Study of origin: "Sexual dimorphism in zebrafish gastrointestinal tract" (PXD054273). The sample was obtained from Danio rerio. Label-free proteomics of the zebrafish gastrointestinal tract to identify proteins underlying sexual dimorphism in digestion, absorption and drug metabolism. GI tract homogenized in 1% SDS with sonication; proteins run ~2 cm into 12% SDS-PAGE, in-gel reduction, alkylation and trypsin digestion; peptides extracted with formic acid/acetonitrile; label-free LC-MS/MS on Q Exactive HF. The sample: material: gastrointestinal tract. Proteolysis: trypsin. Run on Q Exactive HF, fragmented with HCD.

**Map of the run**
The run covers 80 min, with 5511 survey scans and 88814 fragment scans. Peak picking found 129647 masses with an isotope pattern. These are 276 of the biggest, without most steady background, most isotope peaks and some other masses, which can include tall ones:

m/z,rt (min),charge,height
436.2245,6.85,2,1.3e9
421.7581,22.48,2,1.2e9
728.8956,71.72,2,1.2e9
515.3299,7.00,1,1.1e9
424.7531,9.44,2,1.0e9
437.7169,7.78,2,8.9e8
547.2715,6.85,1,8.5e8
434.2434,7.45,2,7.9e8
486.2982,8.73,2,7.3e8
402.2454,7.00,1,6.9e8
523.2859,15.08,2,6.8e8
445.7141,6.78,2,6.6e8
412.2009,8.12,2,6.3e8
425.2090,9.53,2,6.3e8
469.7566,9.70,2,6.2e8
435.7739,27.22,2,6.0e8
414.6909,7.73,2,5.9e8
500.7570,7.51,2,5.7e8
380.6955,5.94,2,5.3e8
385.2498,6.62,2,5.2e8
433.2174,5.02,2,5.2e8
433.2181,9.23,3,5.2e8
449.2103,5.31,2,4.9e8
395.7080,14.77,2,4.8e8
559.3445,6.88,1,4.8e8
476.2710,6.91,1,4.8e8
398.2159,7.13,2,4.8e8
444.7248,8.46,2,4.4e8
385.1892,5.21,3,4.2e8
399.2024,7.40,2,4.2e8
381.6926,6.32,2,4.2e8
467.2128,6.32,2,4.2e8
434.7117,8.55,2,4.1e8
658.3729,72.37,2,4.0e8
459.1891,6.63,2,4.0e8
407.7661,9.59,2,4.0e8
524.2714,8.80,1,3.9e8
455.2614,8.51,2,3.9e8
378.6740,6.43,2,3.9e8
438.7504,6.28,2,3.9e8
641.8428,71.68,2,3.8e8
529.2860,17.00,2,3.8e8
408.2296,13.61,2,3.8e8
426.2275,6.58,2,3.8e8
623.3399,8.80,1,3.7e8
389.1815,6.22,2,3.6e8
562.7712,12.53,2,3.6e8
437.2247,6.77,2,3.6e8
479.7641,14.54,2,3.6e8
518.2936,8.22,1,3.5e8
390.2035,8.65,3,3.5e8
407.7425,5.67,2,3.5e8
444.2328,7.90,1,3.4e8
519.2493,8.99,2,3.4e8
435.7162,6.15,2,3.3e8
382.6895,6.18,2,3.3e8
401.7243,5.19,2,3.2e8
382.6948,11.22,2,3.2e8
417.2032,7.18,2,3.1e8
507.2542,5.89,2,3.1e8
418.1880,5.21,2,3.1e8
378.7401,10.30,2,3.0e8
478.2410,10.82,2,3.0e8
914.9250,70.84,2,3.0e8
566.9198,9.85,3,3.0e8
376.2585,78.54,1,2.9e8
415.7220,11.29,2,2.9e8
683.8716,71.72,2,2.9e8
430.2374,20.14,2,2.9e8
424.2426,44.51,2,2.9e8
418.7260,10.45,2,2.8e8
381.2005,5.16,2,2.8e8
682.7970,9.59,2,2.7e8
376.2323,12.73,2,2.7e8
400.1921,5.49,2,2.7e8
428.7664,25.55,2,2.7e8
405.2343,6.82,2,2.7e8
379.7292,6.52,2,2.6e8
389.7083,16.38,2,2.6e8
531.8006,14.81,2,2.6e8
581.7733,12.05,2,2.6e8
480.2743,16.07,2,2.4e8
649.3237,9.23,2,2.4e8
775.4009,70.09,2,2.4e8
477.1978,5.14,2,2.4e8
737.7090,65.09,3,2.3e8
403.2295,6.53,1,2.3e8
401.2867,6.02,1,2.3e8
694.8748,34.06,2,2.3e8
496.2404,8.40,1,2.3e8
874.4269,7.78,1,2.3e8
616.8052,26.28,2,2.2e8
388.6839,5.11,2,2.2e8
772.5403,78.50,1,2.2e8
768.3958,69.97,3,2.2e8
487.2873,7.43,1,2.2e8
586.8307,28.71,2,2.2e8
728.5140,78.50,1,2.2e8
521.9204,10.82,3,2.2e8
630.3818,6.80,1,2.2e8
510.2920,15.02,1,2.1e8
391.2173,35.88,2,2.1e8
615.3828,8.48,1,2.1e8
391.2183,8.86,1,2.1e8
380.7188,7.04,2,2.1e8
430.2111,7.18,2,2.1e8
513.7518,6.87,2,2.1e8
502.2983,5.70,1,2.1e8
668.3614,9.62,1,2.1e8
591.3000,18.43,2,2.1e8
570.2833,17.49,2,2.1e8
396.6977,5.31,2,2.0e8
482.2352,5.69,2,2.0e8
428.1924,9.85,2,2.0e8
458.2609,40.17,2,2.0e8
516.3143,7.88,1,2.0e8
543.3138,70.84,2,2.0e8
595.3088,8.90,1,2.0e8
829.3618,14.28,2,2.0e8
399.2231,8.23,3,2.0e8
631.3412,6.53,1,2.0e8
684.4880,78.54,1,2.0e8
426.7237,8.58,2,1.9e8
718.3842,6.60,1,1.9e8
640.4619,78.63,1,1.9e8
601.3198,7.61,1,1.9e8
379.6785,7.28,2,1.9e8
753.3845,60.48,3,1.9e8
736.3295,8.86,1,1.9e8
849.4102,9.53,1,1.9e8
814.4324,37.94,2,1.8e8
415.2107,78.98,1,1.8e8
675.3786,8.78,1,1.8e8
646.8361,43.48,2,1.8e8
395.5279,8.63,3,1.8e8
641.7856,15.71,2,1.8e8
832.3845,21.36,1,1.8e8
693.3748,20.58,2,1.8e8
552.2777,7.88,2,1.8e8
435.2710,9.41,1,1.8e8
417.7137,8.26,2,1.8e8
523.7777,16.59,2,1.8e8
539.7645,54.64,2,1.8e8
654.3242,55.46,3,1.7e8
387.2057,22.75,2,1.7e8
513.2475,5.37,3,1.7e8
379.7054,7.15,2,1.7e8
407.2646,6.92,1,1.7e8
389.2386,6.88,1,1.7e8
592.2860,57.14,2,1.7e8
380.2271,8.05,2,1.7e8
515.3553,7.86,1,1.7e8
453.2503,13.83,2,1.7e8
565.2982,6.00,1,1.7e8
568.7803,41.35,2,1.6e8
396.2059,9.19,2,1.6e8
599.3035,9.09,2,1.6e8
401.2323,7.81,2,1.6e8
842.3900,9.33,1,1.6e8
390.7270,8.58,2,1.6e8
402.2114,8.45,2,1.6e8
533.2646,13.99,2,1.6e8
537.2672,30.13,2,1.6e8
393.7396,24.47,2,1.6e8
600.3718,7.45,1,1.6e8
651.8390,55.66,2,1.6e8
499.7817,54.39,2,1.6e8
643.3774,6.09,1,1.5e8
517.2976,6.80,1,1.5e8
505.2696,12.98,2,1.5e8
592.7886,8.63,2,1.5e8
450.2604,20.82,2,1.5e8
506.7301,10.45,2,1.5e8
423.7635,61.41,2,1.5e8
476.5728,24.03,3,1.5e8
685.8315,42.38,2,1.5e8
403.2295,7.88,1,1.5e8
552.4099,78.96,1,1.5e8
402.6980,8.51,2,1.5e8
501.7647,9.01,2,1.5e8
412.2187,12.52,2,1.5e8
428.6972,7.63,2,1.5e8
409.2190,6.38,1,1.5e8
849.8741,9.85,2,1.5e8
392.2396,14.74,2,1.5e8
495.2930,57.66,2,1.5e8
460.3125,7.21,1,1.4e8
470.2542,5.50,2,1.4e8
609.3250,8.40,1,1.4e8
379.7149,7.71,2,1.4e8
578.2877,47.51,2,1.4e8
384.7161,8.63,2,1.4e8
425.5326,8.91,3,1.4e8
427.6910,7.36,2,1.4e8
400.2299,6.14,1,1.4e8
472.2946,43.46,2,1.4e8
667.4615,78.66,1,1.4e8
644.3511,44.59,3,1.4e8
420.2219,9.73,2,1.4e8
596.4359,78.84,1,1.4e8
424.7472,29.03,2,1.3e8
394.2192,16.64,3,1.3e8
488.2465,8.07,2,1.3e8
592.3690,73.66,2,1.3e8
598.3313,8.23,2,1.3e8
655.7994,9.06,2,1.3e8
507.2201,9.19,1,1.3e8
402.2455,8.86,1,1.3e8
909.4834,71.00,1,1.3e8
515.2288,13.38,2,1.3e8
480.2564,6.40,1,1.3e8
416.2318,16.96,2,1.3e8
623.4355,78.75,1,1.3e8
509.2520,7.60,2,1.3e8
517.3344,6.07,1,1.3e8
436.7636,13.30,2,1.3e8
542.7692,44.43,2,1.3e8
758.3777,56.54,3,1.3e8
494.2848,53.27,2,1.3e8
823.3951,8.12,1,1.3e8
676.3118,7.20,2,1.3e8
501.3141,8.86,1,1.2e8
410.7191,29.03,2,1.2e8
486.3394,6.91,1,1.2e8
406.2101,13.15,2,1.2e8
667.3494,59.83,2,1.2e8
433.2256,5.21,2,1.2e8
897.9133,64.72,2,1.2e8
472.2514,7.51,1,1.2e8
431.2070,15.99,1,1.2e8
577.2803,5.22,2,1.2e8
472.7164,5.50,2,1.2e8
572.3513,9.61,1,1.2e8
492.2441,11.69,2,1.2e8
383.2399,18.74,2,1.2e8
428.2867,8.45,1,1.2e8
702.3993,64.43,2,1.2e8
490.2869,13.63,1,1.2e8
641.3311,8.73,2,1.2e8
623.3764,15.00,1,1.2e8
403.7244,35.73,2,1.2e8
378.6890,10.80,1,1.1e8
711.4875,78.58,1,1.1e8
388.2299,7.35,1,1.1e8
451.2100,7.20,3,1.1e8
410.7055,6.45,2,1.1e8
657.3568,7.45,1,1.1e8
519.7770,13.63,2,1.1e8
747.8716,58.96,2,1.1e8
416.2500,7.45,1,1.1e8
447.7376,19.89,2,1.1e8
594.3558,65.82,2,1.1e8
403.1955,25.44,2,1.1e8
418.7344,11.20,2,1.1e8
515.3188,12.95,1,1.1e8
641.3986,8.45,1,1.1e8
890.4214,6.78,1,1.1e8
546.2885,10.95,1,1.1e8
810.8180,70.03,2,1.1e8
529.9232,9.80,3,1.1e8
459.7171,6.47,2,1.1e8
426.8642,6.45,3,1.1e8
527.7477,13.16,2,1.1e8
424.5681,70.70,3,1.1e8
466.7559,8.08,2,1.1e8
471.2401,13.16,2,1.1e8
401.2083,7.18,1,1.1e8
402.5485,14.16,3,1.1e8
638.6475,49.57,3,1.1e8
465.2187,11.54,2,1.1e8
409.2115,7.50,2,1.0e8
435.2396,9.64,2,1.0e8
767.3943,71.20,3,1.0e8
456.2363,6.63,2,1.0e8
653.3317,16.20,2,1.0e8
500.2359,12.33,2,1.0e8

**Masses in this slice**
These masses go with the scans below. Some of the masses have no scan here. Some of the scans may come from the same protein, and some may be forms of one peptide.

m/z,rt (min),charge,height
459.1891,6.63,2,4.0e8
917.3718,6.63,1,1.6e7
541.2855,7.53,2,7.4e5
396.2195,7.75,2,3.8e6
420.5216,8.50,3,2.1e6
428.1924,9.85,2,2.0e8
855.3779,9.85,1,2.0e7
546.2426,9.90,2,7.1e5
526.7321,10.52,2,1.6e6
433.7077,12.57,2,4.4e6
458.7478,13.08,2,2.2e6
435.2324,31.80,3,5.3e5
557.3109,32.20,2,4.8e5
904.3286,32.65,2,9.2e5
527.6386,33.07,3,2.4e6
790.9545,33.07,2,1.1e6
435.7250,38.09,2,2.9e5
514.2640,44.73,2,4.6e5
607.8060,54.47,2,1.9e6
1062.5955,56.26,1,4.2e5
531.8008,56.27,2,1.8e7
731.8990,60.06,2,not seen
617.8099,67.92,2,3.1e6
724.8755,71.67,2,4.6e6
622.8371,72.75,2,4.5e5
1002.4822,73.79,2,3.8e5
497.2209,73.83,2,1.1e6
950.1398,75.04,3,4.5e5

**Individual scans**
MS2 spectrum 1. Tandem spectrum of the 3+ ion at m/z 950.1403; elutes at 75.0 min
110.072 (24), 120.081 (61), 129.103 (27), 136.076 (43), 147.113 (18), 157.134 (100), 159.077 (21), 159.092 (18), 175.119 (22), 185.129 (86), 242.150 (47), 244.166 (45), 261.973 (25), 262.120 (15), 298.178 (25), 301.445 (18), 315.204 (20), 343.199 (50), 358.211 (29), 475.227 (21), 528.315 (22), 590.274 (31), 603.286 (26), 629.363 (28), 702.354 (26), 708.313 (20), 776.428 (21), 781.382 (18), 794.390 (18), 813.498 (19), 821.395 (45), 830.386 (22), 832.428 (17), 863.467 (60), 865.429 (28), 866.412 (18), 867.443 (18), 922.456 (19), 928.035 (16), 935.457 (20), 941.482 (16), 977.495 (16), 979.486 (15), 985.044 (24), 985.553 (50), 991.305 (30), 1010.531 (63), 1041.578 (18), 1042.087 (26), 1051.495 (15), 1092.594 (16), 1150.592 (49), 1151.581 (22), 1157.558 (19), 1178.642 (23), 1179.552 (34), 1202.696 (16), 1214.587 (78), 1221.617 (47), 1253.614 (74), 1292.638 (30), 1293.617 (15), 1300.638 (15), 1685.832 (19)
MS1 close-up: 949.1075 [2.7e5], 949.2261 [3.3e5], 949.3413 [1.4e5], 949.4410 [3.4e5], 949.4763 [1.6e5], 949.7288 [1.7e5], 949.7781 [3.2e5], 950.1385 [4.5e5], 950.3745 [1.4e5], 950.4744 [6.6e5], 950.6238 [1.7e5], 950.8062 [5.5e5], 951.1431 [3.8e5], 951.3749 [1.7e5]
Fragment ions: 147.113: y1 +K | 244.166: y2 +P | 358.211: y3 +N | 528.315: y5 +GL | 629.363: y6 +T | 776.428: y7 +F | 863.467: y8 +S | 1010.531: y9 +F | 1157.558: y10 +M[Oxidation] | 1214.587: y11 +G | 1685.832: y15 | 1253.614: y22^2 | 185.129: b2 +AL | 242.150: b3 +G | 343.199: b4 +T | 129.103: y1-H2O | 1150.592: y11-CH4SO | 1221.617: y22-CH4SO^2 | 157.134: a2 | 315.204: a4 | 159.077: GT internal | 708.313: PGTWEH internal | 110.072: immonium H | 120.081: immonium F | 159.092: immonium W
Best hit: ALGTPGTWEHITEQIGM[Oxidation]FSFTGLNPK [confident, 99%]

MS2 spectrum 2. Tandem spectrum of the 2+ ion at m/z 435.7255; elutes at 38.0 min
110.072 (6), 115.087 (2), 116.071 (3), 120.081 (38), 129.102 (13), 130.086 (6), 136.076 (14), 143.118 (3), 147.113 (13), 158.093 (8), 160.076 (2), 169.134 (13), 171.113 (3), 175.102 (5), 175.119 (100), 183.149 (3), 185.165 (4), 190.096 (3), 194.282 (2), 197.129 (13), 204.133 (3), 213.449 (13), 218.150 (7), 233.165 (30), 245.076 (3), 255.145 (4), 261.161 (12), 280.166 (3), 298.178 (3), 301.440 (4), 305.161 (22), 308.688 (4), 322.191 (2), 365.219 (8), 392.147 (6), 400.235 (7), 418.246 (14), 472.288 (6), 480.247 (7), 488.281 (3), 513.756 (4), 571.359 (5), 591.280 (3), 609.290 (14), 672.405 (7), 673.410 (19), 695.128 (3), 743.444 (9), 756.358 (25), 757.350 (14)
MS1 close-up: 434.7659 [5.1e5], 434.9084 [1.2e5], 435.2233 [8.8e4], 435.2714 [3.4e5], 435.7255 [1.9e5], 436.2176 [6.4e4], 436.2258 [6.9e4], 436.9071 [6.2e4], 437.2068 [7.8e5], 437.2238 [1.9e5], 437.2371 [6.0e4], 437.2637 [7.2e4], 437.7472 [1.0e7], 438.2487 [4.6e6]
Fragment ions: 147.113: y1 +K | 218.150: y2 +A | 365.219: y3 +F | 480.247: y4 +D | 609.290: y5 +E | 756.358: y6 +F | 261.161: b2 +IF | 129.102: y1-H2O | 130.086: y1-NH3 | 591.280: y5-H2O | 233.165: a2 | 392.147: FED internal | 120.081: immonium F
Best hit: IFEDFAK as its M+1 isotope [confident, 99%]

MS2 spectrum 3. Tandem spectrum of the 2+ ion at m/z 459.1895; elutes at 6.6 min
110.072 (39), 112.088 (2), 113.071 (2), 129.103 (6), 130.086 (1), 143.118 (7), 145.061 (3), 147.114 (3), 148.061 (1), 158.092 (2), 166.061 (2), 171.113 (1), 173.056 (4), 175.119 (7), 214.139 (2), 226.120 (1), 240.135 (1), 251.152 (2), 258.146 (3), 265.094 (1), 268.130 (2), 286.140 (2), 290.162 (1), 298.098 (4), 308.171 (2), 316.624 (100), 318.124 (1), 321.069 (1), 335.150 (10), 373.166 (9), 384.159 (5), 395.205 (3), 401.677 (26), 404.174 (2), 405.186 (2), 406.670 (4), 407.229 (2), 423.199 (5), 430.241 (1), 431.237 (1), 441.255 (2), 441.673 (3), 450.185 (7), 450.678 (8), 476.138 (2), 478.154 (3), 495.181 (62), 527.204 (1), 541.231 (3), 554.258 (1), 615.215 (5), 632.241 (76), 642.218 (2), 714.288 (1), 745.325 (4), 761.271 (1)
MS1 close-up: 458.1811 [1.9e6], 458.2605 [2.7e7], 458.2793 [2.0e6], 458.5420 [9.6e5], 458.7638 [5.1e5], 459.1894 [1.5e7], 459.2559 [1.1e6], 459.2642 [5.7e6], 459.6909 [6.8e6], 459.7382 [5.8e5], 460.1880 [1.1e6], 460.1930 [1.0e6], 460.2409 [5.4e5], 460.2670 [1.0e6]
Fragment ions: 175.119: y1 +R | 335.150: y2 +C[Carbamidomethyl] | 495.181: y3 +C[Carbamidomethyl] | 632.241: y4 +H | 316.624: y4^2 | 745.325: y5 +I | 373.166: y5^2 | 401.677: y6^2 +G | 173.056: b2 +DG | 286.140: b3 +I | 423.199: b4 +H | 158.092: y1-NH3 | 318.124: y2-NH3 | 478.154: y3-NH3 | 615.215: y4-NH3 | 268.130: b3-H2O | 405.186: b4-H2O | 145.061: a2 | 258.146: a3 | 395.205: a4 | 450.185: prec-H2O^2 | 450.678: prec-NH3^2 | 143.118: GI-CO internal | 171.113: GI internal | 251.152: IH internal | 298.098: HC[Carbamidomethyl] internal | 308.171: GIH internal | 321.069: C[Carbamidomethyl]C[Carbamidomethyl] internal | 110.072: immonium H | 112.088: immonium R-NH3
Best hit: DGIHC[Carbamidomethyl]C[Carbamidomethyl]R [confident, 99%]

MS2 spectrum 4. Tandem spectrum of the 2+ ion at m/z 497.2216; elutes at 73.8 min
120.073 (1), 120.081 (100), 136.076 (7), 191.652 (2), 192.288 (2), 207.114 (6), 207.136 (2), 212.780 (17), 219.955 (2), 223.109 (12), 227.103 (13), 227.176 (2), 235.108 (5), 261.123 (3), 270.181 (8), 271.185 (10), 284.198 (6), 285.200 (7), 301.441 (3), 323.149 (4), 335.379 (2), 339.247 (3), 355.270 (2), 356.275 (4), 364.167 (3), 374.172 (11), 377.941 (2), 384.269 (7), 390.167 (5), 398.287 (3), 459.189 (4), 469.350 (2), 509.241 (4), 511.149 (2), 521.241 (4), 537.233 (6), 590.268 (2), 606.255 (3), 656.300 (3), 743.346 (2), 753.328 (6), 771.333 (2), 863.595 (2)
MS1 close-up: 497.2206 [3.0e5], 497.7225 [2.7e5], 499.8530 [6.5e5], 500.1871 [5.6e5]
Fragment ions: 223.109: y2 +FG | 261.123: b2 +YP | 390.167: b3 +E | 537.233: b4 +F | 771.333: b6 +FS | 753.328: b6-H2O | 509.241: a4 | 207.114: FS-CO internal | 227.103: PE internal | 235.108: FS internal | 374.172: PEF internal | 521.241: PEFF internal | 120.081: immonium F | 136.076: immonium Y
Best hit: YPEFFSFG [unlikely, 30%]

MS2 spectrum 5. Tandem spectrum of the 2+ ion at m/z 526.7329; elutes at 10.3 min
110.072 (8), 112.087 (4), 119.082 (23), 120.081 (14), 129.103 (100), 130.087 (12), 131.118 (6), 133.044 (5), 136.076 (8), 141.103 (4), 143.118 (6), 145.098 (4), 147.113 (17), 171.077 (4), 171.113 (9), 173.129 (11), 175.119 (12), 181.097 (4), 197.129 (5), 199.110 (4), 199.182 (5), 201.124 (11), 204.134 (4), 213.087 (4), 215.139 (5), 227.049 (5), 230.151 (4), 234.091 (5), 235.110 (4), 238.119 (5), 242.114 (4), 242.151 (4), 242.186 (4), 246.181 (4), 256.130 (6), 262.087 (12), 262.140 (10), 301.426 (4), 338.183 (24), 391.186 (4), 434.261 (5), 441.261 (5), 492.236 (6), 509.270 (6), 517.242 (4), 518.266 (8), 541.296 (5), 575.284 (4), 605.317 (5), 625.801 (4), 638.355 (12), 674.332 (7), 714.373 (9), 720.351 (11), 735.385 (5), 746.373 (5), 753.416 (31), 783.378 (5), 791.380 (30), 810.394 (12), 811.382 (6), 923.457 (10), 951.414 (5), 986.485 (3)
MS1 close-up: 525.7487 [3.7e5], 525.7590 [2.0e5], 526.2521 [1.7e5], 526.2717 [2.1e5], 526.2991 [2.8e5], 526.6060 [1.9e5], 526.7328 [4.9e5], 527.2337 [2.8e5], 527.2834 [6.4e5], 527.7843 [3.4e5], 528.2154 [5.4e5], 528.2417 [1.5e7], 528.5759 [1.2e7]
Fragment ions: 147.113: y1 +K | 262.140: y2 +D | 391.186: y3 +E | 492.236: y4 +T | 605.317: y5 +L | 720.351: y6 +D | 791.380: y7 +A | 951.414: y8 +C[Carbamidomethyl] | 262.087: b2 +TC[Carbamidomethyl] | 129.103: y1-H2O | 130.087: y1-NH3 | 234.091: a2 | 133.044: immonium C(cam)
Best hit: TC[Carbamidomethyl]ADLTEDK [confident, 99%]

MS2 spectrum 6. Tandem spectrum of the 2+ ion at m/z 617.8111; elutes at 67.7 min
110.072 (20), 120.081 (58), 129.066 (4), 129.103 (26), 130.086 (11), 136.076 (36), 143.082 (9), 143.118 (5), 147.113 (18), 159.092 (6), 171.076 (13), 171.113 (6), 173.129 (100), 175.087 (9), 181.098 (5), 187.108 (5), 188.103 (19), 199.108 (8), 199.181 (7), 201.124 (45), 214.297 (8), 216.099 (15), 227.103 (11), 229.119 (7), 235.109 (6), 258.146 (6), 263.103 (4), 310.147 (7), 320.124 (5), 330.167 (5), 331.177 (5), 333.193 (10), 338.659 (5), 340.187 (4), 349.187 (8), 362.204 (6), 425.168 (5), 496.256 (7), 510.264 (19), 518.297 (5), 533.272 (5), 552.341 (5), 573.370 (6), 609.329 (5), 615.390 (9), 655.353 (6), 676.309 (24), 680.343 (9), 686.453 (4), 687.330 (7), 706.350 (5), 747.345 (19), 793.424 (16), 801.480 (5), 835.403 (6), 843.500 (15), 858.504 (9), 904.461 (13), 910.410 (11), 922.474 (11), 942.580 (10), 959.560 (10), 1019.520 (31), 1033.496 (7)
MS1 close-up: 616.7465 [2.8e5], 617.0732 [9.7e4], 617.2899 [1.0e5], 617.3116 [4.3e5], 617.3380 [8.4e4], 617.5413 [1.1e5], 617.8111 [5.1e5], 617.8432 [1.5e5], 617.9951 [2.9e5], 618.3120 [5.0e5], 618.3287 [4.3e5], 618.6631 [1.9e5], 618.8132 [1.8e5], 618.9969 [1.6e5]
Fragment ions: 147.113: y1 +K | 333.193: y2 +W | 533.272: y4 +AE | 680.343: y5 +F | 793.424: y6 +L | 922.474: y7 +E | 1019.520: y8 +P | 510.264: y8^2 | 216.099: b2 +NT | 129.103: y1-H2O | 130.086: y1-NH3 | 904.461: y7-H2O | 425.168: b4-NH3 | 188.103: a2 | 340.187: PEL internal | 120.081: immonium F | 159.092: immonium W
Best hit: NTPELFAEWK [confident, 99%]

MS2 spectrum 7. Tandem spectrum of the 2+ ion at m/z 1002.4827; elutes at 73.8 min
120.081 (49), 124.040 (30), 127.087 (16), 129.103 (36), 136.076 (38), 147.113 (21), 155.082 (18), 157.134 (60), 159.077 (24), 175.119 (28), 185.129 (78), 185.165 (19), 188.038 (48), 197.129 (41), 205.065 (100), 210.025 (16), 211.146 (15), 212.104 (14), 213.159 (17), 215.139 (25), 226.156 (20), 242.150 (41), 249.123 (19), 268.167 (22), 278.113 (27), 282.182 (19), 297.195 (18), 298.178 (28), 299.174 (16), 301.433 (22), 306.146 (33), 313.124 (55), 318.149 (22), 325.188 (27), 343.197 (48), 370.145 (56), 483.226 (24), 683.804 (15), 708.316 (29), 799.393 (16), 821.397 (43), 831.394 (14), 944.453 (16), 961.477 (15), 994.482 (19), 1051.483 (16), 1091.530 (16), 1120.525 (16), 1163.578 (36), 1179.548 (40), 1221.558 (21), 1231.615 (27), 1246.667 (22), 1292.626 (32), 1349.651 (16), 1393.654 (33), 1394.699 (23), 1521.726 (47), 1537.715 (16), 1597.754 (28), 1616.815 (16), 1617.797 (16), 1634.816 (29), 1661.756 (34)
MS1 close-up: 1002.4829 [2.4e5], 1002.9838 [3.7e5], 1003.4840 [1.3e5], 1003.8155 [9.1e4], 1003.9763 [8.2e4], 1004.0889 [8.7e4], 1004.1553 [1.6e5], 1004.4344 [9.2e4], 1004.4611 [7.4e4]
Compared with scan 1, the neutral mass is about 844.45 Da lighter. Recurring here: scan 1's b2, b3 and b4. Shifted by that mass, divided by the ion's charge: scan 1's y11 to 370.145 (y3 here), y22^2 to 831.394 (y14^2 here).
Fragment ions: 313.124: y2 +M[Oxidation]F | 370.145: y3 +G | 483.226: y4 +I | 1091.530: y9 | 1661.756: y14 | 831.394: y14^2 | 185.129: b2 +AL | 242.150: b3 +G | 343.197: b4 +T | 1163.578: b11 | 1393.654: b13 +TE | 1521.726: b14 +Q | 1634.816: b15 +I | 249.123: y2-CH4SO | 306.146: y3-CH4SO | 1597.754: y14-CH4SO | 325.188: b4-H2O | 1616.815: b15-H2O | 1617.797: b15-NH3 | 157.134: a2 | 299.174: QIG internal | 318.149: IGM[Oxidation] internal | 120.081: immonium F
Best hit: ALGTPGTWEHITEQIGM[Oxidation]F [confident, 98%]

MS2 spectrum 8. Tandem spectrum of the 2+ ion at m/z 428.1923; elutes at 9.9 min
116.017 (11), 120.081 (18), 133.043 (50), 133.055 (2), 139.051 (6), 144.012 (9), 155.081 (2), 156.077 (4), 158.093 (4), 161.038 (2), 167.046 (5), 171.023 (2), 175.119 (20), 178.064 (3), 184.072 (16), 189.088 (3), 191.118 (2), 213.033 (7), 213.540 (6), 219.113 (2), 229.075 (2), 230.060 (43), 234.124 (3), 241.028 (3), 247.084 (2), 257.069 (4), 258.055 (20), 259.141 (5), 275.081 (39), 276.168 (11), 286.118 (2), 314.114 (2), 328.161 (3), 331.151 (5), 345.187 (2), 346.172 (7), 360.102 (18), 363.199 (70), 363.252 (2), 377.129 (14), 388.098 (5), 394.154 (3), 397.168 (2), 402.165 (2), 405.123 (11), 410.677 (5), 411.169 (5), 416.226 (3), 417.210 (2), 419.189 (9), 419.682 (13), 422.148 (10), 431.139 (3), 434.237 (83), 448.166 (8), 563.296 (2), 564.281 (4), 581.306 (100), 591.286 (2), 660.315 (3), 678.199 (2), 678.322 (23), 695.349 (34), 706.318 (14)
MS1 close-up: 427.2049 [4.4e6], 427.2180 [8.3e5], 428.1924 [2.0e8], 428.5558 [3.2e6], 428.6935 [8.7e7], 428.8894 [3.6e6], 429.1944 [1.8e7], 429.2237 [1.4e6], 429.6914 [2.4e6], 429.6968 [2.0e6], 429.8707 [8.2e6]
Fragment ions: 175.119: y1 +R | 276.168: y2 +T | 363.199: y3 +S | 434.237: y4 +A | 581.306: y5 +F | 695.349: y6 +N | 275.081: b2 +C[Carbamidomethyl]N | 422.148: b3 +F | 158.093: y1-NH3 | 259.141: y2-NH3 | 345.187: y3-H2O | 346.172: y3-NH3 | 416.226: y4-H2O | 417.210: y4-NH3 | 563.296: y5-H2O | 564.281: y5-NH3 | 678.322: y6-NH3 | 257.069: b2-H2O | 258.055: b2-NH3 | 405.123: b3-NH3 | 133.043: a1 | 247.084: a2 | 394.154: a3 | 419.189: prec-H2O^2 | 419.682: prec-NH3^2 | 189.088: ST internal | 191.118: FA-CO internal | 219.113: FA internal | 120.081: immonium F
Best hit: C[Carbamidomethyl]NFASTR [confident, 99%]

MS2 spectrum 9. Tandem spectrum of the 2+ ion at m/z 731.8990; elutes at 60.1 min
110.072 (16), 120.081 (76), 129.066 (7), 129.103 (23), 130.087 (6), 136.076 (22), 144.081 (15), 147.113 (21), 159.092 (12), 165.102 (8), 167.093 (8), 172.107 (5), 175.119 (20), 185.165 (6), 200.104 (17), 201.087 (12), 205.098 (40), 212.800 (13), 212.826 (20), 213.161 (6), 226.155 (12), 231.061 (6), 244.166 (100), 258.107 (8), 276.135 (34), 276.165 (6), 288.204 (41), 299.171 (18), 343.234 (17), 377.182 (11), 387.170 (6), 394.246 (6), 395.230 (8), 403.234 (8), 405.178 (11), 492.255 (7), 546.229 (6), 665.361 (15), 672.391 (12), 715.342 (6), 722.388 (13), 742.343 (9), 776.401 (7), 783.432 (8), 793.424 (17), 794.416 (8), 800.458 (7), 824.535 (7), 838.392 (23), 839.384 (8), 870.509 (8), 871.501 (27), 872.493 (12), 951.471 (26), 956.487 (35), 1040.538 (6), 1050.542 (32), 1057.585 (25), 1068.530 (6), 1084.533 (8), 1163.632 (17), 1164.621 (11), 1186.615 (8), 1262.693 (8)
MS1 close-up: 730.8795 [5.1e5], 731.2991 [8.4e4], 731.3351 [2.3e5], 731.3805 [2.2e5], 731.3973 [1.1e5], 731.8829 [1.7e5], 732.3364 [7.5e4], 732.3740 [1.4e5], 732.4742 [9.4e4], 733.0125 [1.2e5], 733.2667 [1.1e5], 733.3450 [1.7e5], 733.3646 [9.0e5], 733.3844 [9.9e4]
Fragment ions: 175.119: y1 +R | 492.255: y4 +GPY | 838.392: y7 +SC[Carbamidomethyl]V | 951.471: y8 +L | 1050.542: y9 +V | 1163.632: y10 +I | 1262.693: y11 +V | 200.104: b2 +QA | 299.171: b3 +V | 394.246: b4-H2O | 395.230: b4-NH3 | 172.107: a2 | 722.388: prec-H2O^2 | 136.076: immonium Y
Best hit: QAVIVLSC[Carbamidomethyl]VGPYR as its M+1 isotope [confident, 99%]

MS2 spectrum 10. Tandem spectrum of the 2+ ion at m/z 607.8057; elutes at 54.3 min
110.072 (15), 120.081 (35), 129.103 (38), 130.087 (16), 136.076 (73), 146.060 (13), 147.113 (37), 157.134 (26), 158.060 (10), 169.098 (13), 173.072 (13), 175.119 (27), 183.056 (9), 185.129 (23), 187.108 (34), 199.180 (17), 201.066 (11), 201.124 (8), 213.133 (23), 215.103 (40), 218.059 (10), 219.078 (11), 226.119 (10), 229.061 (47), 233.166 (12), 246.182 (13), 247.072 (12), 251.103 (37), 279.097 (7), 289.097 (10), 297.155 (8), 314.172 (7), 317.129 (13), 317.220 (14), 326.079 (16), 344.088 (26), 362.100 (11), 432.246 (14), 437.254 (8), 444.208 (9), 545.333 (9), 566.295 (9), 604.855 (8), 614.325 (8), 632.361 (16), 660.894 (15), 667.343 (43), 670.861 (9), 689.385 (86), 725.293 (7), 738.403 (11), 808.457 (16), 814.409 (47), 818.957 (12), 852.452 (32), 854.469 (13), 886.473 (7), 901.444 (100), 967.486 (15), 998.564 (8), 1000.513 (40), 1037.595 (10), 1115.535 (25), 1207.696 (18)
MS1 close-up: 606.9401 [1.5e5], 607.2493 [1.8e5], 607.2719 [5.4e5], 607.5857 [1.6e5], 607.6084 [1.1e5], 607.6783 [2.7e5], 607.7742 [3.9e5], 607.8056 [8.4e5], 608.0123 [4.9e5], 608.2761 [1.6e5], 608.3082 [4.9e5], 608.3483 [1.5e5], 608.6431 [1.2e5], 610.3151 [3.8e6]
Fragment ions: 175.119: y1 +R | 437.254: y3 +VY | 566.295: y4 +E | 667.343: y5 +T | 814.409: y6 +F | 901.444: y7 +S | 1000.513: y8 +V | 1115.535: y9 +D | 215.103: b2 +VD | 314.172: b3 +V | 187.108: a2 | 120.081: immonium F | 136.076: immonium Y
Best hit: VDVSFTEVYR [confident, 99%]

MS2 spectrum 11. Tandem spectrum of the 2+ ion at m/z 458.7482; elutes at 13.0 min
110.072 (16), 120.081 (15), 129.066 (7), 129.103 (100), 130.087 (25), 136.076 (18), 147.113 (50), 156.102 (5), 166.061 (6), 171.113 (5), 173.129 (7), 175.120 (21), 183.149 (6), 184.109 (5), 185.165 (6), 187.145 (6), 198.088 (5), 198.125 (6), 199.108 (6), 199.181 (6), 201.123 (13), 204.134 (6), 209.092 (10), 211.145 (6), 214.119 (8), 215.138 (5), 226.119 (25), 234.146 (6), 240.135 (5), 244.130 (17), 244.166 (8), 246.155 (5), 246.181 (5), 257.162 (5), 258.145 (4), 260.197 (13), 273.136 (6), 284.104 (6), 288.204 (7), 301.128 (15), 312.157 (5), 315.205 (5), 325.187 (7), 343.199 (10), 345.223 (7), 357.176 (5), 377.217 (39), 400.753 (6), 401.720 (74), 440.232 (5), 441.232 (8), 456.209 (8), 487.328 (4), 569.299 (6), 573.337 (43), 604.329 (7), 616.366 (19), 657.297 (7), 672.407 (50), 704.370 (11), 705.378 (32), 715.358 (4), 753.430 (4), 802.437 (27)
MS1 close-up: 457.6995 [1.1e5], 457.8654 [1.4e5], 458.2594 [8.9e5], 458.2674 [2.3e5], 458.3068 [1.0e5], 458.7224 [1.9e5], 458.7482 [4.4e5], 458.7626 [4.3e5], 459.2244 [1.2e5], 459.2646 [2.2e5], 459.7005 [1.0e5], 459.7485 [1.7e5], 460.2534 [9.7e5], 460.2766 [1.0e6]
Fragment ions: 147.113: y1 +K | 260.197: y2 +I | 487.328: y4 +LN | 244.166: y4^2 | 616.366: y5 +E | 753.430: y6 +H | 377.217: y6^2 | 301.128: b2 +YH | 657.297: b5 +ELN | 129.103: y1-H2O | 130.087: y1-NH3 | 273.136: a2 | 357.176: ELN internal | 110.072: immonium H | 136.076: immonium Y
Best hit: YHELNIK [confident, 98%]

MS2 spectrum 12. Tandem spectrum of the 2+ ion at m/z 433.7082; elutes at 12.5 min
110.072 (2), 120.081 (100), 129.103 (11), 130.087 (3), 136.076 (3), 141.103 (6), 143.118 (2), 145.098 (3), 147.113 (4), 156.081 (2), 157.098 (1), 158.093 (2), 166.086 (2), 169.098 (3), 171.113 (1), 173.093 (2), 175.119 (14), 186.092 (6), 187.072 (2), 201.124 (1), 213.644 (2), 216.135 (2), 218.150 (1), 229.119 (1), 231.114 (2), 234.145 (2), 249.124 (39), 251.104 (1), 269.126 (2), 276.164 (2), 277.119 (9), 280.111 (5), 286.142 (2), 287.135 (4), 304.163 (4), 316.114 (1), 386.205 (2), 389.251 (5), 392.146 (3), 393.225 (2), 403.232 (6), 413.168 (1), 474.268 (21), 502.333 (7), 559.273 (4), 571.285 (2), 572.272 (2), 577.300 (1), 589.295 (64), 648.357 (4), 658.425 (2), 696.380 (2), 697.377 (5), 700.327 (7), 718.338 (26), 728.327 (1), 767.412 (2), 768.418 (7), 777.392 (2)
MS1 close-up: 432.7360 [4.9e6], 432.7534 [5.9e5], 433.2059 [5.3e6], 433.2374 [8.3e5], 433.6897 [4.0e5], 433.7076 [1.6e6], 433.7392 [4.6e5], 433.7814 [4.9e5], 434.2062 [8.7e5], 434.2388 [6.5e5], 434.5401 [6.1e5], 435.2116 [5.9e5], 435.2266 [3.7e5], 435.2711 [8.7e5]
Fragment ions: 175.119: y1 +R | 304.163: y2 +E | 403.232: y3 +V | 474.268: y4 +A | 589.295: y5 +D | 718.338: y6 +E | 277.119: b2 +FE | 392.146: b3 +D | 158.093: y1-NH3 | 287.135: y2-NH3 | 386.205: y3-NH3 | 571.285: y5-H2O | 572.272: y5-NH3 | 700.327: y6-H2O | 249.124: a2 | 143.118: AV-CO internal | 171.113: AV internal | 187.072: DA internal | 201.124: VE-CO internal | 229.119: VE internal | 286.142: DAV internal | 316.114: EDA internal | 120.081: immonium F
Best hit: FEDAVER as its M+1 isotope [confident, 99%]

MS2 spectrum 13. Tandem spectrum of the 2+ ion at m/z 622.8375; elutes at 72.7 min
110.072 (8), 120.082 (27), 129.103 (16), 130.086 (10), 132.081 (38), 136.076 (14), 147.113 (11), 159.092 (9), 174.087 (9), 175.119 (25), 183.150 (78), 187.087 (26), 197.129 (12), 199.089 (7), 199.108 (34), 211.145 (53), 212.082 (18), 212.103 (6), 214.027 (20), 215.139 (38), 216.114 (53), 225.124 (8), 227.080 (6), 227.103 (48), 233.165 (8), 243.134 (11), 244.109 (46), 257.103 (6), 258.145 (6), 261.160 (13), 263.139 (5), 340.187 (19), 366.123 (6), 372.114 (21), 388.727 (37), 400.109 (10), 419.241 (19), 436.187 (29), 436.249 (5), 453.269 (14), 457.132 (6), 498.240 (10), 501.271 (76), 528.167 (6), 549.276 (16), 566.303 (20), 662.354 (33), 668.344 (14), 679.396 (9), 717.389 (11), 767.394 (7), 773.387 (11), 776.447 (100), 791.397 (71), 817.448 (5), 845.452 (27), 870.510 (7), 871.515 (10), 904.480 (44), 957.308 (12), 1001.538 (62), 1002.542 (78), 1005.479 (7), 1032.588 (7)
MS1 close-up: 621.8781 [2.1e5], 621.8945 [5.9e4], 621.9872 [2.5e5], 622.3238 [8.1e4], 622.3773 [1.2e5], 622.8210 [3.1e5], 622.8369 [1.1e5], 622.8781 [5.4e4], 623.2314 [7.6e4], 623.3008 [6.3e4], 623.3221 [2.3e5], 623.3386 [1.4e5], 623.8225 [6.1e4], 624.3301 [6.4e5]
Fragment ions: 175.119: y1 +R | 419.241: y3 +PF | 679.396: y5 +LF | 776.447: y6 +P | 388.727: y6^2 | 1002.542: y8 +PE | 243.134: b2 +EL | 340.187: b3 +P | 225.124: b2-H2O | 215.139: a2 | 120.082: immonium F
Best hit: ELPEPLFPFR [confident, 99%]
Probable second peptide in the scan: GWPLELLC[Carbamidomethyl]EK, 2+, precursor 622.82. Ions: 147.113: y1 | 244.109: b2 | 436.187: y3 | 662.354: y5 | 791.397: y6 | 904.480: y7 | 1001.538: y8

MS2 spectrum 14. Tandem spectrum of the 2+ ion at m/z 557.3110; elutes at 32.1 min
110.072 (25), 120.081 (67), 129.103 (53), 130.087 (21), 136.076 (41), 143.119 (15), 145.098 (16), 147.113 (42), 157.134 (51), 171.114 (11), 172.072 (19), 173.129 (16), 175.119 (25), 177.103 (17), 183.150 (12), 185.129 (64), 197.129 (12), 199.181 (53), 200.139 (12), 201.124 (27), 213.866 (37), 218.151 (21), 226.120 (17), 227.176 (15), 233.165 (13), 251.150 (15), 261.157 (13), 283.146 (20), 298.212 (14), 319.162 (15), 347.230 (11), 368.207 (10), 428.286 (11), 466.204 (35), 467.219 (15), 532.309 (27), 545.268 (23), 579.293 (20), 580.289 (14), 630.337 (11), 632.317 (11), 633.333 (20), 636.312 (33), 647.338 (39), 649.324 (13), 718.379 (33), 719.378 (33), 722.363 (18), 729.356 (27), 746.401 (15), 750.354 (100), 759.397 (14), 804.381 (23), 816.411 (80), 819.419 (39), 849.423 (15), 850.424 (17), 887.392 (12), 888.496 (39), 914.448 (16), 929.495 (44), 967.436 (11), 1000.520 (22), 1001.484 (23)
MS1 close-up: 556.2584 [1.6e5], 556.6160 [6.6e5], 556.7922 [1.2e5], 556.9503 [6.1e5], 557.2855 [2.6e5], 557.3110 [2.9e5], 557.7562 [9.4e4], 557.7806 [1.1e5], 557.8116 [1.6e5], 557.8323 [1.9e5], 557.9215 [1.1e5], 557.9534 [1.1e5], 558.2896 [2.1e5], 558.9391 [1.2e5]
Fragment ions: 147.113: y1 +K | 428.286: y4 +PAI | 759.397: y7 +EDS | 816.411: y8 +G | 929.495: y9 +L | 1000.520: y10 +A | 185.129: b2 +IA | 298.212: b3 +L | 129.103: y1-H2O | 130.087: y1-NH3 | 157.134: a2
Best hit: IALGEDSPAIK [confident, 98%]

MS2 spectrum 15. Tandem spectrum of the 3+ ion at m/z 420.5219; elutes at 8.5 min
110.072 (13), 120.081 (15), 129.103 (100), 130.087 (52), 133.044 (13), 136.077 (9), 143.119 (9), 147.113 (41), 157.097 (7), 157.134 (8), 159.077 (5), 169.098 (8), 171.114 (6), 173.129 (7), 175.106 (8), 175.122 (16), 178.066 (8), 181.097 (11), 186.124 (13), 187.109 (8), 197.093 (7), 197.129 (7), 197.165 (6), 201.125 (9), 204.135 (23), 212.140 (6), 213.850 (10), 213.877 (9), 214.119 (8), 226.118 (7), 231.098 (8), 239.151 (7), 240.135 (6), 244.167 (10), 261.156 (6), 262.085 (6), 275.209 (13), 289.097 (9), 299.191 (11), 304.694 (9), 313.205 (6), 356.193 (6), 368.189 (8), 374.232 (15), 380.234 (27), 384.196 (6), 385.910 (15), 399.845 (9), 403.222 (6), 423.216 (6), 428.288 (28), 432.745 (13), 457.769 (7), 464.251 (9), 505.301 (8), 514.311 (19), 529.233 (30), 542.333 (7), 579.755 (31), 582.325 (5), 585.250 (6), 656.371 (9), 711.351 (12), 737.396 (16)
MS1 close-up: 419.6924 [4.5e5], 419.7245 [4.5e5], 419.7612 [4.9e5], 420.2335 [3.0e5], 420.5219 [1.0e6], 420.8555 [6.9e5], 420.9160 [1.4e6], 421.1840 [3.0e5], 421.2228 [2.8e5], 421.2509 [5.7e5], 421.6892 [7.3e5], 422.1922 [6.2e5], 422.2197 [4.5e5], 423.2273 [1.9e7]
Fragment ions: 147.113: y1 +K | 204.135: y2 +G | 737.396: y6 | 529.233: y8^2 +C[Carbamidomethyl]C[Carbamidomethyl] | 579.755: y9^2 +T | 129.103: y1-H2O | 130.087: y1-NH3 | 186.124: y2-H2O | 187.109: y2-NH3 | 175.106: a2 | 133.044: immonium C(cam) | 136.077: immonium Y
Best hit: TTC[Carbamidomethyl]C[Carbamidomethyl]RTP[Oxidation]YGK [possible, 50%]

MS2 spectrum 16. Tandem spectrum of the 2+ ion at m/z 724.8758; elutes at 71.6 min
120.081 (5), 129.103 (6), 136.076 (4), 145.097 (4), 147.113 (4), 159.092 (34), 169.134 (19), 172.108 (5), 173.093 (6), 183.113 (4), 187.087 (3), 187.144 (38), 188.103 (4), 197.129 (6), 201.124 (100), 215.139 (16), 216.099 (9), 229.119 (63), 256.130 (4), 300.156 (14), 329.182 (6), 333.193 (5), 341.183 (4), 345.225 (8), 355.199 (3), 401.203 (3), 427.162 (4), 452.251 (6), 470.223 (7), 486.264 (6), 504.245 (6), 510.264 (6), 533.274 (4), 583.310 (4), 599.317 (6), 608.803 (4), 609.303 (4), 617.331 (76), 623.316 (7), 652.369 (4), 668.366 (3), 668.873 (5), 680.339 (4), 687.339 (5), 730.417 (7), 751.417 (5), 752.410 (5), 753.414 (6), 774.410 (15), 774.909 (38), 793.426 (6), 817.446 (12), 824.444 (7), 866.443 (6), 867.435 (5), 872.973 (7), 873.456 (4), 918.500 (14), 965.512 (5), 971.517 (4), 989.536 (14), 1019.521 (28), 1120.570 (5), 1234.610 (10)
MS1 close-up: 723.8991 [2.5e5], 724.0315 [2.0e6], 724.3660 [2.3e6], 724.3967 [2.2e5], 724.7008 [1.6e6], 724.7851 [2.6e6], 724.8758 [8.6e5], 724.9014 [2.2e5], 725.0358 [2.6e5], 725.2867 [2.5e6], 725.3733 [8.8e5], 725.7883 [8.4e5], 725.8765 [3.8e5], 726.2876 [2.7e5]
Relative to scan 6, the neutral mass is about 214.13 Da heavier. Shared peaks include that scan's y1, y2, y4, y5, y6, y8 and y8^2.
Fragment ions: 147.113: y1 +K | 333.193: y2 +W | 533.274: y4 +AE | 680.339: y5 +F | 793.426: y6 +L | 1019.521: y8 +PE | 510.264: y8^2 | 1120.570: y9 +T | 1234.610: y10 +N | 215.139: b2 +TL | 329.182: b3 +N | 129.103: y1-H2O | 608.803: y10-H2O^2 | 609.303: y10-NH3^2 | 197.129: b2-H2O | 187.144: a2 | 687.339: PELFAE internal | 120.081: immonium F | 159.092: immonium W
Best hit: TLNTPELFAEWK [confident, 99%]

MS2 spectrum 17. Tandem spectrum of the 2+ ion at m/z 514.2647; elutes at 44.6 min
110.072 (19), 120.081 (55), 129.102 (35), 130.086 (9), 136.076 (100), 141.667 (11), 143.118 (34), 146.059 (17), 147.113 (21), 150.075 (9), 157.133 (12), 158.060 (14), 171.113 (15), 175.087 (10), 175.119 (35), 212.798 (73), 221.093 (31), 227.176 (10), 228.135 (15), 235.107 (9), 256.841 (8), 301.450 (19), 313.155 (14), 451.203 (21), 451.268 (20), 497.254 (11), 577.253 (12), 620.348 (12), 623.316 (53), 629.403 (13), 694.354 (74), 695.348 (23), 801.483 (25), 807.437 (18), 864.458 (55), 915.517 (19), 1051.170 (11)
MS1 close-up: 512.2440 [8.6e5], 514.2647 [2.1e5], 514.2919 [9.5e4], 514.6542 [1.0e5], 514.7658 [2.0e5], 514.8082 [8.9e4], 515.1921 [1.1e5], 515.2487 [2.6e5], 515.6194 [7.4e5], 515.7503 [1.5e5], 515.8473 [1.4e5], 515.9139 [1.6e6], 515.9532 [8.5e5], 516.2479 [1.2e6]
Fragment ions: 175.119: y1 +R | 451.268: y3 +LY | 623.316: y5 +GD | 694.354: y6 +A | 807.437: y7 +L | 864.458: y8 +G | 221.093: b2 +YG | 143.118: GL-CO internal | 171.113: GL internal | 136.076: immonium Y
Best hit: YGLAGDLYR [confident, 99%]

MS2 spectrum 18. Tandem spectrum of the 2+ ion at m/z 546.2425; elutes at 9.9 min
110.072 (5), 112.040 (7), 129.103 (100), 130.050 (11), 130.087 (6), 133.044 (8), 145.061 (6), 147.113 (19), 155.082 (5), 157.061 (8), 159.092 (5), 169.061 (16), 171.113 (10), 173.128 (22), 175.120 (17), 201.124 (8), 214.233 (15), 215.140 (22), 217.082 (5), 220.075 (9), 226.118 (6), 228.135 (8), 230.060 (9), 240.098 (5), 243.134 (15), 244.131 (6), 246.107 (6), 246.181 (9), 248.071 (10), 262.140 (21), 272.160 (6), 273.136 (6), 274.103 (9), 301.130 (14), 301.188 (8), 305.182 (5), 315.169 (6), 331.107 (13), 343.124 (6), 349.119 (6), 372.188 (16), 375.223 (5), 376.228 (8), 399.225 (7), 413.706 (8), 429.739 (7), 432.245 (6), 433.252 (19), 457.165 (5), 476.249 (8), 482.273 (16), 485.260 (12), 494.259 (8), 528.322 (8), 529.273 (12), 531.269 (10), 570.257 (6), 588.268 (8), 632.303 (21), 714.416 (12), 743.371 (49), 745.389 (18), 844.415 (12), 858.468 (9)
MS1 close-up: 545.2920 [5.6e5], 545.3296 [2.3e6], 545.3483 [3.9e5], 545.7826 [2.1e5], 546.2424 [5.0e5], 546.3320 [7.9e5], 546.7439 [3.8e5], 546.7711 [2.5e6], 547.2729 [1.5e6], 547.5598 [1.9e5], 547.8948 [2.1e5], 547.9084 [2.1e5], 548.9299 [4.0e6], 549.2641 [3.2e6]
Fragment ions: 175.120: y1 +R | 743.371: y6 | 372.188: y6^2 | 844.415: y7 +T | 248.071: b2 +C[Carbamidomethyl]S | 349.119: b3 +T | 413.706: y7-H2O^2 | 230.060: b2-H2O | 331.107: b3-H2O | 133.044: a1 | 220.075: a2
Best hit: C[Carbamidomethyl]STPDVQER [probable, 90%]

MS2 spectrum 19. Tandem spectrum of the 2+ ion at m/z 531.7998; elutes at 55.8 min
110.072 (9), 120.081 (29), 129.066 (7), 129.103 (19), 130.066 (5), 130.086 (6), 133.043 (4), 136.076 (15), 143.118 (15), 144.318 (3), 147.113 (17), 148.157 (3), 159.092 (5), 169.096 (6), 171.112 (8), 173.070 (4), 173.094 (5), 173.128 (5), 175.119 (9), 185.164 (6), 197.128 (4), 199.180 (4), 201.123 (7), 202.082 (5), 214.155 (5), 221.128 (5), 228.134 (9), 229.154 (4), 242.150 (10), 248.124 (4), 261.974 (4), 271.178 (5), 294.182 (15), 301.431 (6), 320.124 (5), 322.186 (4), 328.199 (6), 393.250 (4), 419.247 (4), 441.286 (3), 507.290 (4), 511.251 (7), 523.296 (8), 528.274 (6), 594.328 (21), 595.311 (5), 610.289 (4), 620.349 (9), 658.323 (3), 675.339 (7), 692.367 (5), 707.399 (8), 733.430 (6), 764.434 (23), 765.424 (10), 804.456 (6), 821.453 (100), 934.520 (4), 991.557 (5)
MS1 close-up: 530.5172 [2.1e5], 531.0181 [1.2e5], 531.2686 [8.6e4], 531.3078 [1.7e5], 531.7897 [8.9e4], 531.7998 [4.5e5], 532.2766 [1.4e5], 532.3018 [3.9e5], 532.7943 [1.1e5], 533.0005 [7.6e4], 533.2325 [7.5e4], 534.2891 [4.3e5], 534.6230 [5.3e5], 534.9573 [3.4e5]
Fragment ions: 147.113: y1 +K | 294.182: y2 +F | 393.250: y3 +V | 507.290: y4 +N | 594.328: y5 +S | 764.434: y7 +GI | 821.453: y8 +G | 991.557: y10 +GI | 129.066: b2 +AG | 242.150: b3 +I | 129.103: y1-H2O | 130.086: y1-NH3 | 214.155: a3 | 143.118: GI-CO internal | 171.112: GI internal | 173.128: IS-CO internal | 201.123: IS internal | 202.082: SN internal | 228.134: GIG internal | 120.081: immonium F
Best hit: AGIGGISNVFK [confident, 99%]

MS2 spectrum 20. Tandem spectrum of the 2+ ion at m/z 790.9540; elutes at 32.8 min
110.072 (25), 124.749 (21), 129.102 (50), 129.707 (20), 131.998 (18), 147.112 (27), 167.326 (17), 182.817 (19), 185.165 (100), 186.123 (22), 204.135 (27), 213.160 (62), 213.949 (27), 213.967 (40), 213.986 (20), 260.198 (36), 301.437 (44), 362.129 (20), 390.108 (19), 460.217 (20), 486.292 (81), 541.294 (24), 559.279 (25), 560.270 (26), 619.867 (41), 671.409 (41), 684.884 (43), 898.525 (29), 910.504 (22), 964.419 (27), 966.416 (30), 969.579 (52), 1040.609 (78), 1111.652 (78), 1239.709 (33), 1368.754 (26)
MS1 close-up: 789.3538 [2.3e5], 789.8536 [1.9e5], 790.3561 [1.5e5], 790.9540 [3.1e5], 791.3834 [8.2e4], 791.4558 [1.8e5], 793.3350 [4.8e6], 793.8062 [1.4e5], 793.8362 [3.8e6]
Fragment ions: 147.112: y1 +K | 260.198: y2 +L | 486.292: y4 +PE | 671.409: y6 +GK | 898.525: y8 +NL | 969.579: y9 +A | 1040.609: y10 +A | 1111.652: y11 +A | 1239.709: y12 +Q | 1368.754: y13 +E | 684.884: y13^2 | 213.160: b2 +VI | 541.294: b5 +EQA | 910.504: b9 | 129.102: y1-H2O | 185.165: a2 | 186.123: GK internal
Best hit: VIEQAAANLGKPELK [confident, 99%]

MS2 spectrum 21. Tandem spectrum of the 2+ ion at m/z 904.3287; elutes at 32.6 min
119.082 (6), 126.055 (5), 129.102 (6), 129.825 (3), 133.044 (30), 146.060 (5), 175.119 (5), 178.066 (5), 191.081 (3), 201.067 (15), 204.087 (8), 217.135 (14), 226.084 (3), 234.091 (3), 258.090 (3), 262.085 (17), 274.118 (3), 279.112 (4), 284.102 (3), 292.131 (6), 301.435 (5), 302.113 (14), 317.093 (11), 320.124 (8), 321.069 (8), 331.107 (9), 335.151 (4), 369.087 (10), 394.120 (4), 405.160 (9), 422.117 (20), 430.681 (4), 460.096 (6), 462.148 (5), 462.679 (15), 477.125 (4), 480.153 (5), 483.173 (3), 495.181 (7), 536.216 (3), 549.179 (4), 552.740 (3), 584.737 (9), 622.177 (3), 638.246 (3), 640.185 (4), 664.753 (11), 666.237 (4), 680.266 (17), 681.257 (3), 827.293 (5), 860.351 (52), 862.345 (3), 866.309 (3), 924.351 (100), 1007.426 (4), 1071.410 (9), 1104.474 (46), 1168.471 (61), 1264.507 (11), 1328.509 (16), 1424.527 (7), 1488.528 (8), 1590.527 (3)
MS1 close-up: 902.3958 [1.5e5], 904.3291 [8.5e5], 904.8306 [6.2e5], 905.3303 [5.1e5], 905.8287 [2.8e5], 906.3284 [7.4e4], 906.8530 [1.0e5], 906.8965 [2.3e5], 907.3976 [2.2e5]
Fragment ions: 175.119: y1 +R | 335.151: y2 +C[Carbamidomethyl] | 495.181: y3 +C[Carbamidomethyl] | 680.266: y5 +GQ | 827.293: y6 +M[Oxidation] | 924.351: y7 +P | 462.679: y7^2 | 1071.410: y8 +F | 536.216: y8^2 | 1168.471: y9 +P | 584.737: y9^2 | 1328.509: y10 +C[Carbamidomethyl] | 664.753: y10^2 | 1488.528: y11 +C[Carbamidomethyl] | 320.124: b2 +W[Dioxidation]T | 480.153: b3 +C[Carbamidomethyl] | 640.185: b4 +C[Carbamidomethyl] | 860.351: y7-CH4SO | 430.681: y7-CH4SO^2 | 1007.426: y8-CH4SO | 1104.474: y9-CH4SO | 552.740: y9-CH4SO^2 | 1264.507: y10-CH4SO | 1424.527: y11-CH4SO | 302.113: b2-H2O | 462.148: b3-H2O | 622.177: b4-H2O | 866.309: b6-H2O | 191.081: a1 | 292.131: a2 | 234.091: TC[Carbamidomethyl]-CO internal | 258.090: C[Carbamidomethyl]P internal | 262.085: TC[Carbamidomethyl] internal | 321.069: C[Carbamidomethyl]C[Carbamidomethyl] internal | 405.160: C[Carbamidomethyl]PF internal | 422.117: TC[Carbamidomethyl]C[Carbamidomethyl] internal | 133.044: immonium C(cam)
Best hit: W[Dioxidation]TC[Carbamidomethyl]C[Carbamidomethyl]PFPM[Oxidation]GQC[Carbamidomethyl]C[Carbamidomethyl]R [probable, 90%]

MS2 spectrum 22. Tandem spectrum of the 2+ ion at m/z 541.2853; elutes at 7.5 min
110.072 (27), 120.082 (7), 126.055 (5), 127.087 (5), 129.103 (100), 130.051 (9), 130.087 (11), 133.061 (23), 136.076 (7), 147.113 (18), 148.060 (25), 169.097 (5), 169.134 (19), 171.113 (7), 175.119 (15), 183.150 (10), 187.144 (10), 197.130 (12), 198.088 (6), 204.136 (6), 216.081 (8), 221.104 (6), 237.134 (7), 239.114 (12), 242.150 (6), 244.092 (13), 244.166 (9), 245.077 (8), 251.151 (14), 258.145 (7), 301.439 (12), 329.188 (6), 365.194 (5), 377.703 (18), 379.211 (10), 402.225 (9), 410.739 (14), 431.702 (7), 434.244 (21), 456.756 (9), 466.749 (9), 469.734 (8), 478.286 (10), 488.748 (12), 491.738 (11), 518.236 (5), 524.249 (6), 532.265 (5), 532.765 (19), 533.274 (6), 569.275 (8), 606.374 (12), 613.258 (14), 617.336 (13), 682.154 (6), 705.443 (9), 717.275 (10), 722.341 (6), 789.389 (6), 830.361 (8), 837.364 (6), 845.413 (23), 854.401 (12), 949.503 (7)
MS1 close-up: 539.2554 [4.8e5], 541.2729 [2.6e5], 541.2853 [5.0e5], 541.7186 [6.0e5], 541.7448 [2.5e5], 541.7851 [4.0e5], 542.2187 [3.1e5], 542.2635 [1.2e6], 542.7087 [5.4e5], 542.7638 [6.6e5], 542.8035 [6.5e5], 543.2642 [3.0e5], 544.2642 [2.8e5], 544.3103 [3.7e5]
Fragment ions: 133.061: y1 +N | 613.258: y5 | 854.401: y7 +IQ | 606.374: b5 | 705.443: b6 +V | 410.739: b7^2 +D | 949.503: b8 +E | 244.092: y2-H2O | 245.077: y2-NH3 | 402.225: b7-NH3^2 | 466.749: b8-NH3^2 | 365.194: QHV internal | 379.211: IQH internal | 110.072: immonium H
Best hit: KVIQHVDEN [confident, 99%]

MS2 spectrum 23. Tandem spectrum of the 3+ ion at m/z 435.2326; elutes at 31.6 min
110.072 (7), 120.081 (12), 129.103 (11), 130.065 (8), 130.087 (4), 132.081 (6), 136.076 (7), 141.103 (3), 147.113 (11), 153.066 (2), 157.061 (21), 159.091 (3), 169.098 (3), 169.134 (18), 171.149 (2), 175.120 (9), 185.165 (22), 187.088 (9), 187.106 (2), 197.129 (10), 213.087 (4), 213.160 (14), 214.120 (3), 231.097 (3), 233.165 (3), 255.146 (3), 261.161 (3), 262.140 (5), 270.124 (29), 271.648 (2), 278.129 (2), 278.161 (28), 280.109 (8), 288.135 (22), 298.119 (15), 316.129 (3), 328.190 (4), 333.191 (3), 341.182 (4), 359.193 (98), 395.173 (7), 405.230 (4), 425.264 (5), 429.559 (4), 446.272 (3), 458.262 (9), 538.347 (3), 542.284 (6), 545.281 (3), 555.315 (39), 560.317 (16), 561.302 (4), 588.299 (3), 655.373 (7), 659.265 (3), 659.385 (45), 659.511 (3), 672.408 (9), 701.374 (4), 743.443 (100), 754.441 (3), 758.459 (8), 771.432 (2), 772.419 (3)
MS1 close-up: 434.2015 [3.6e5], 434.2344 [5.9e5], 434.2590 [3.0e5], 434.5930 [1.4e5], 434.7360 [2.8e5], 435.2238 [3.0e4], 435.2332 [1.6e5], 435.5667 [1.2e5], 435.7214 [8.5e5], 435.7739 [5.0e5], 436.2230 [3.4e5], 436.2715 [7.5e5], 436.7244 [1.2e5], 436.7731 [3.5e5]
Fragment ions: 175.120: y1 +R | 405.230: y3 +MV | 542.284: y4 +H | 271.648: y4^2 | 655.373: y5 +L | 328.190: y5^2 | 754.441: y6 +V | 588.299: y9^2 +YEE | 429.559: prec-NH3^3 | 110.072: immonium H | 136.076: immonium Y
Best hit: KYEEVLHMVR [probable, 90%]

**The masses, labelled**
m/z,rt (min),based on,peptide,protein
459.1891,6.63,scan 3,DGIHC[Carbamidomethyl]C[Carbamidomethyl]R,grna.2
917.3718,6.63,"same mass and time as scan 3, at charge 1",DGIHC[Carbamidomethyl]C[Carbamidomethyl]R,grna.2
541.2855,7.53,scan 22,KVIQHVDEN,arhgap12a
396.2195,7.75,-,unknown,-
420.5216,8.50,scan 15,TTC[Carbamidomethyl]C[Carbamidomethyl]RTP[Oxidation]YGK (only a guess),"grna.2, if the peptide is right"
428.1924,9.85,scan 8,C[Carbamidomethyl]NFASTR,grna.2
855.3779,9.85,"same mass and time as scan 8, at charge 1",C[Carbamidomethyl]NFASTR,grna.2
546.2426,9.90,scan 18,C[Carbamidomethyl]STPDVQER,bccip
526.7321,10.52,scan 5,TC[Carbamidomethyl]ADLTEDK,si:dkey-23k10.5
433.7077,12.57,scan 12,FEDAVER as its M+1 isotope,copa
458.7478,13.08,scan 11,YHELNIK,si:dkey-23k10.5
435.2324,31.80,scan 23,KYEEVLHMVR,copa
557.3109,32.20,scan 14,IALGEDSPAIK,got1
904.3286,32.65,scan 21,W[Dioxidation]TC[Carbamidomethyl]C[Carbamidomethyl]PFPM[Oxidation]GQC[Carbamidomethyl]C[Carbamidomethyl]R,grna.2
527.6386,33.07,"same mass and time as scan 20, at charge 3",VIEQAAANLGKPELK,sccpdha.1
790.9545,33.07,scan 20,VIEQAAANLGKPELK,sccpdha.1
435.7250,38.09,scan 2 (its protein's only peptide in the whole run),IFEDFAK as its M+1 isotope,slc44a4 (rests on one peptide)
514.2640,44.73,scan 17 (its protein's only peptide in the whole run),YGLAGDLYR,atrn (rests on one peptide)
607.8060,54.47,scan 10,VDVSFTEVYR,si:dkey-23k10.5
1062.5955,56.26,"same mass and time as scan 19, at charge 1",AGIGGISNVFK,sccpdha.1
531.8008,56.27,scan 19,AGIGGISNVFK,sccpdha.1
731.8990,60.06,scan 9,QAVIVLSC[Carbamidomethyl]VGPYR as its M+1 isotope,sccpdha.1
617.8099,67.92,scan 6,NTPELFAEWK,got1
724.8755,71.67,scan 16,TLNTPELFAEWK,got1
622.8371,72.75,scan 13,ELPEPLFPFR,a variant or close relative of arhgap12a
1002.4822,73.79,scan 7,ALGTPGTWEHITEQIGM[Oxidation]F,got1
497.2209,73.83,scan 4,YPEFFSFG (only a guess),"sccpdha.1, if the peptide is right"
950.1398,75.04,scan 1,ALGTPGTWEHITEQIGM[Oxidation]FSFTGLNPK,got1

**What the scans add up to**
- Scans 1, 6, 7, 14 and 16: 5 peptides of Aspartate aminotransferase (got1, Q7ZUW8). These scans cover residues 84-94, 307-318 and 341-366 of its 410 residues.
- Scans 3, 8 and 21: 3 peptides of Granulin 2 isoform X1 (grna.2, A0AC58HXJ3). These scans cover residues 76-95 and 100-106 of its 165 residues. Scan 15 may belong here too.
- Scans 5, 10 and 11: 3 peptides of GTPase IMAP family member 8 isoform X1 (si:dkey-23k10.5, A0A8M3ASZ0). These scans cover residues 134-142, 163-169 and 343-352 of its 749 residues.
- Scans 9, 19 and 20: 3 peptides of Saccharopine dehydrogenase-like oxidoreductase (sccpdha.1, Q6DHB9). These scans cover residues 58-72, 94-106 and 281-291 of its 427 residues. Scan 4 may belong here too.
- Scans 12 and 23: 2 peptides of Coatomer subunit alpha (copa, Q6DRK5). These scans cover residues 607-616 and 1022-1028 of its 1224 residues.
- Scans 13 and 22: 2 peptides of Rho GTPase-activating protein 12a isoform X1 (arhgap12a, A0A8M9QA49) or of its close relatives.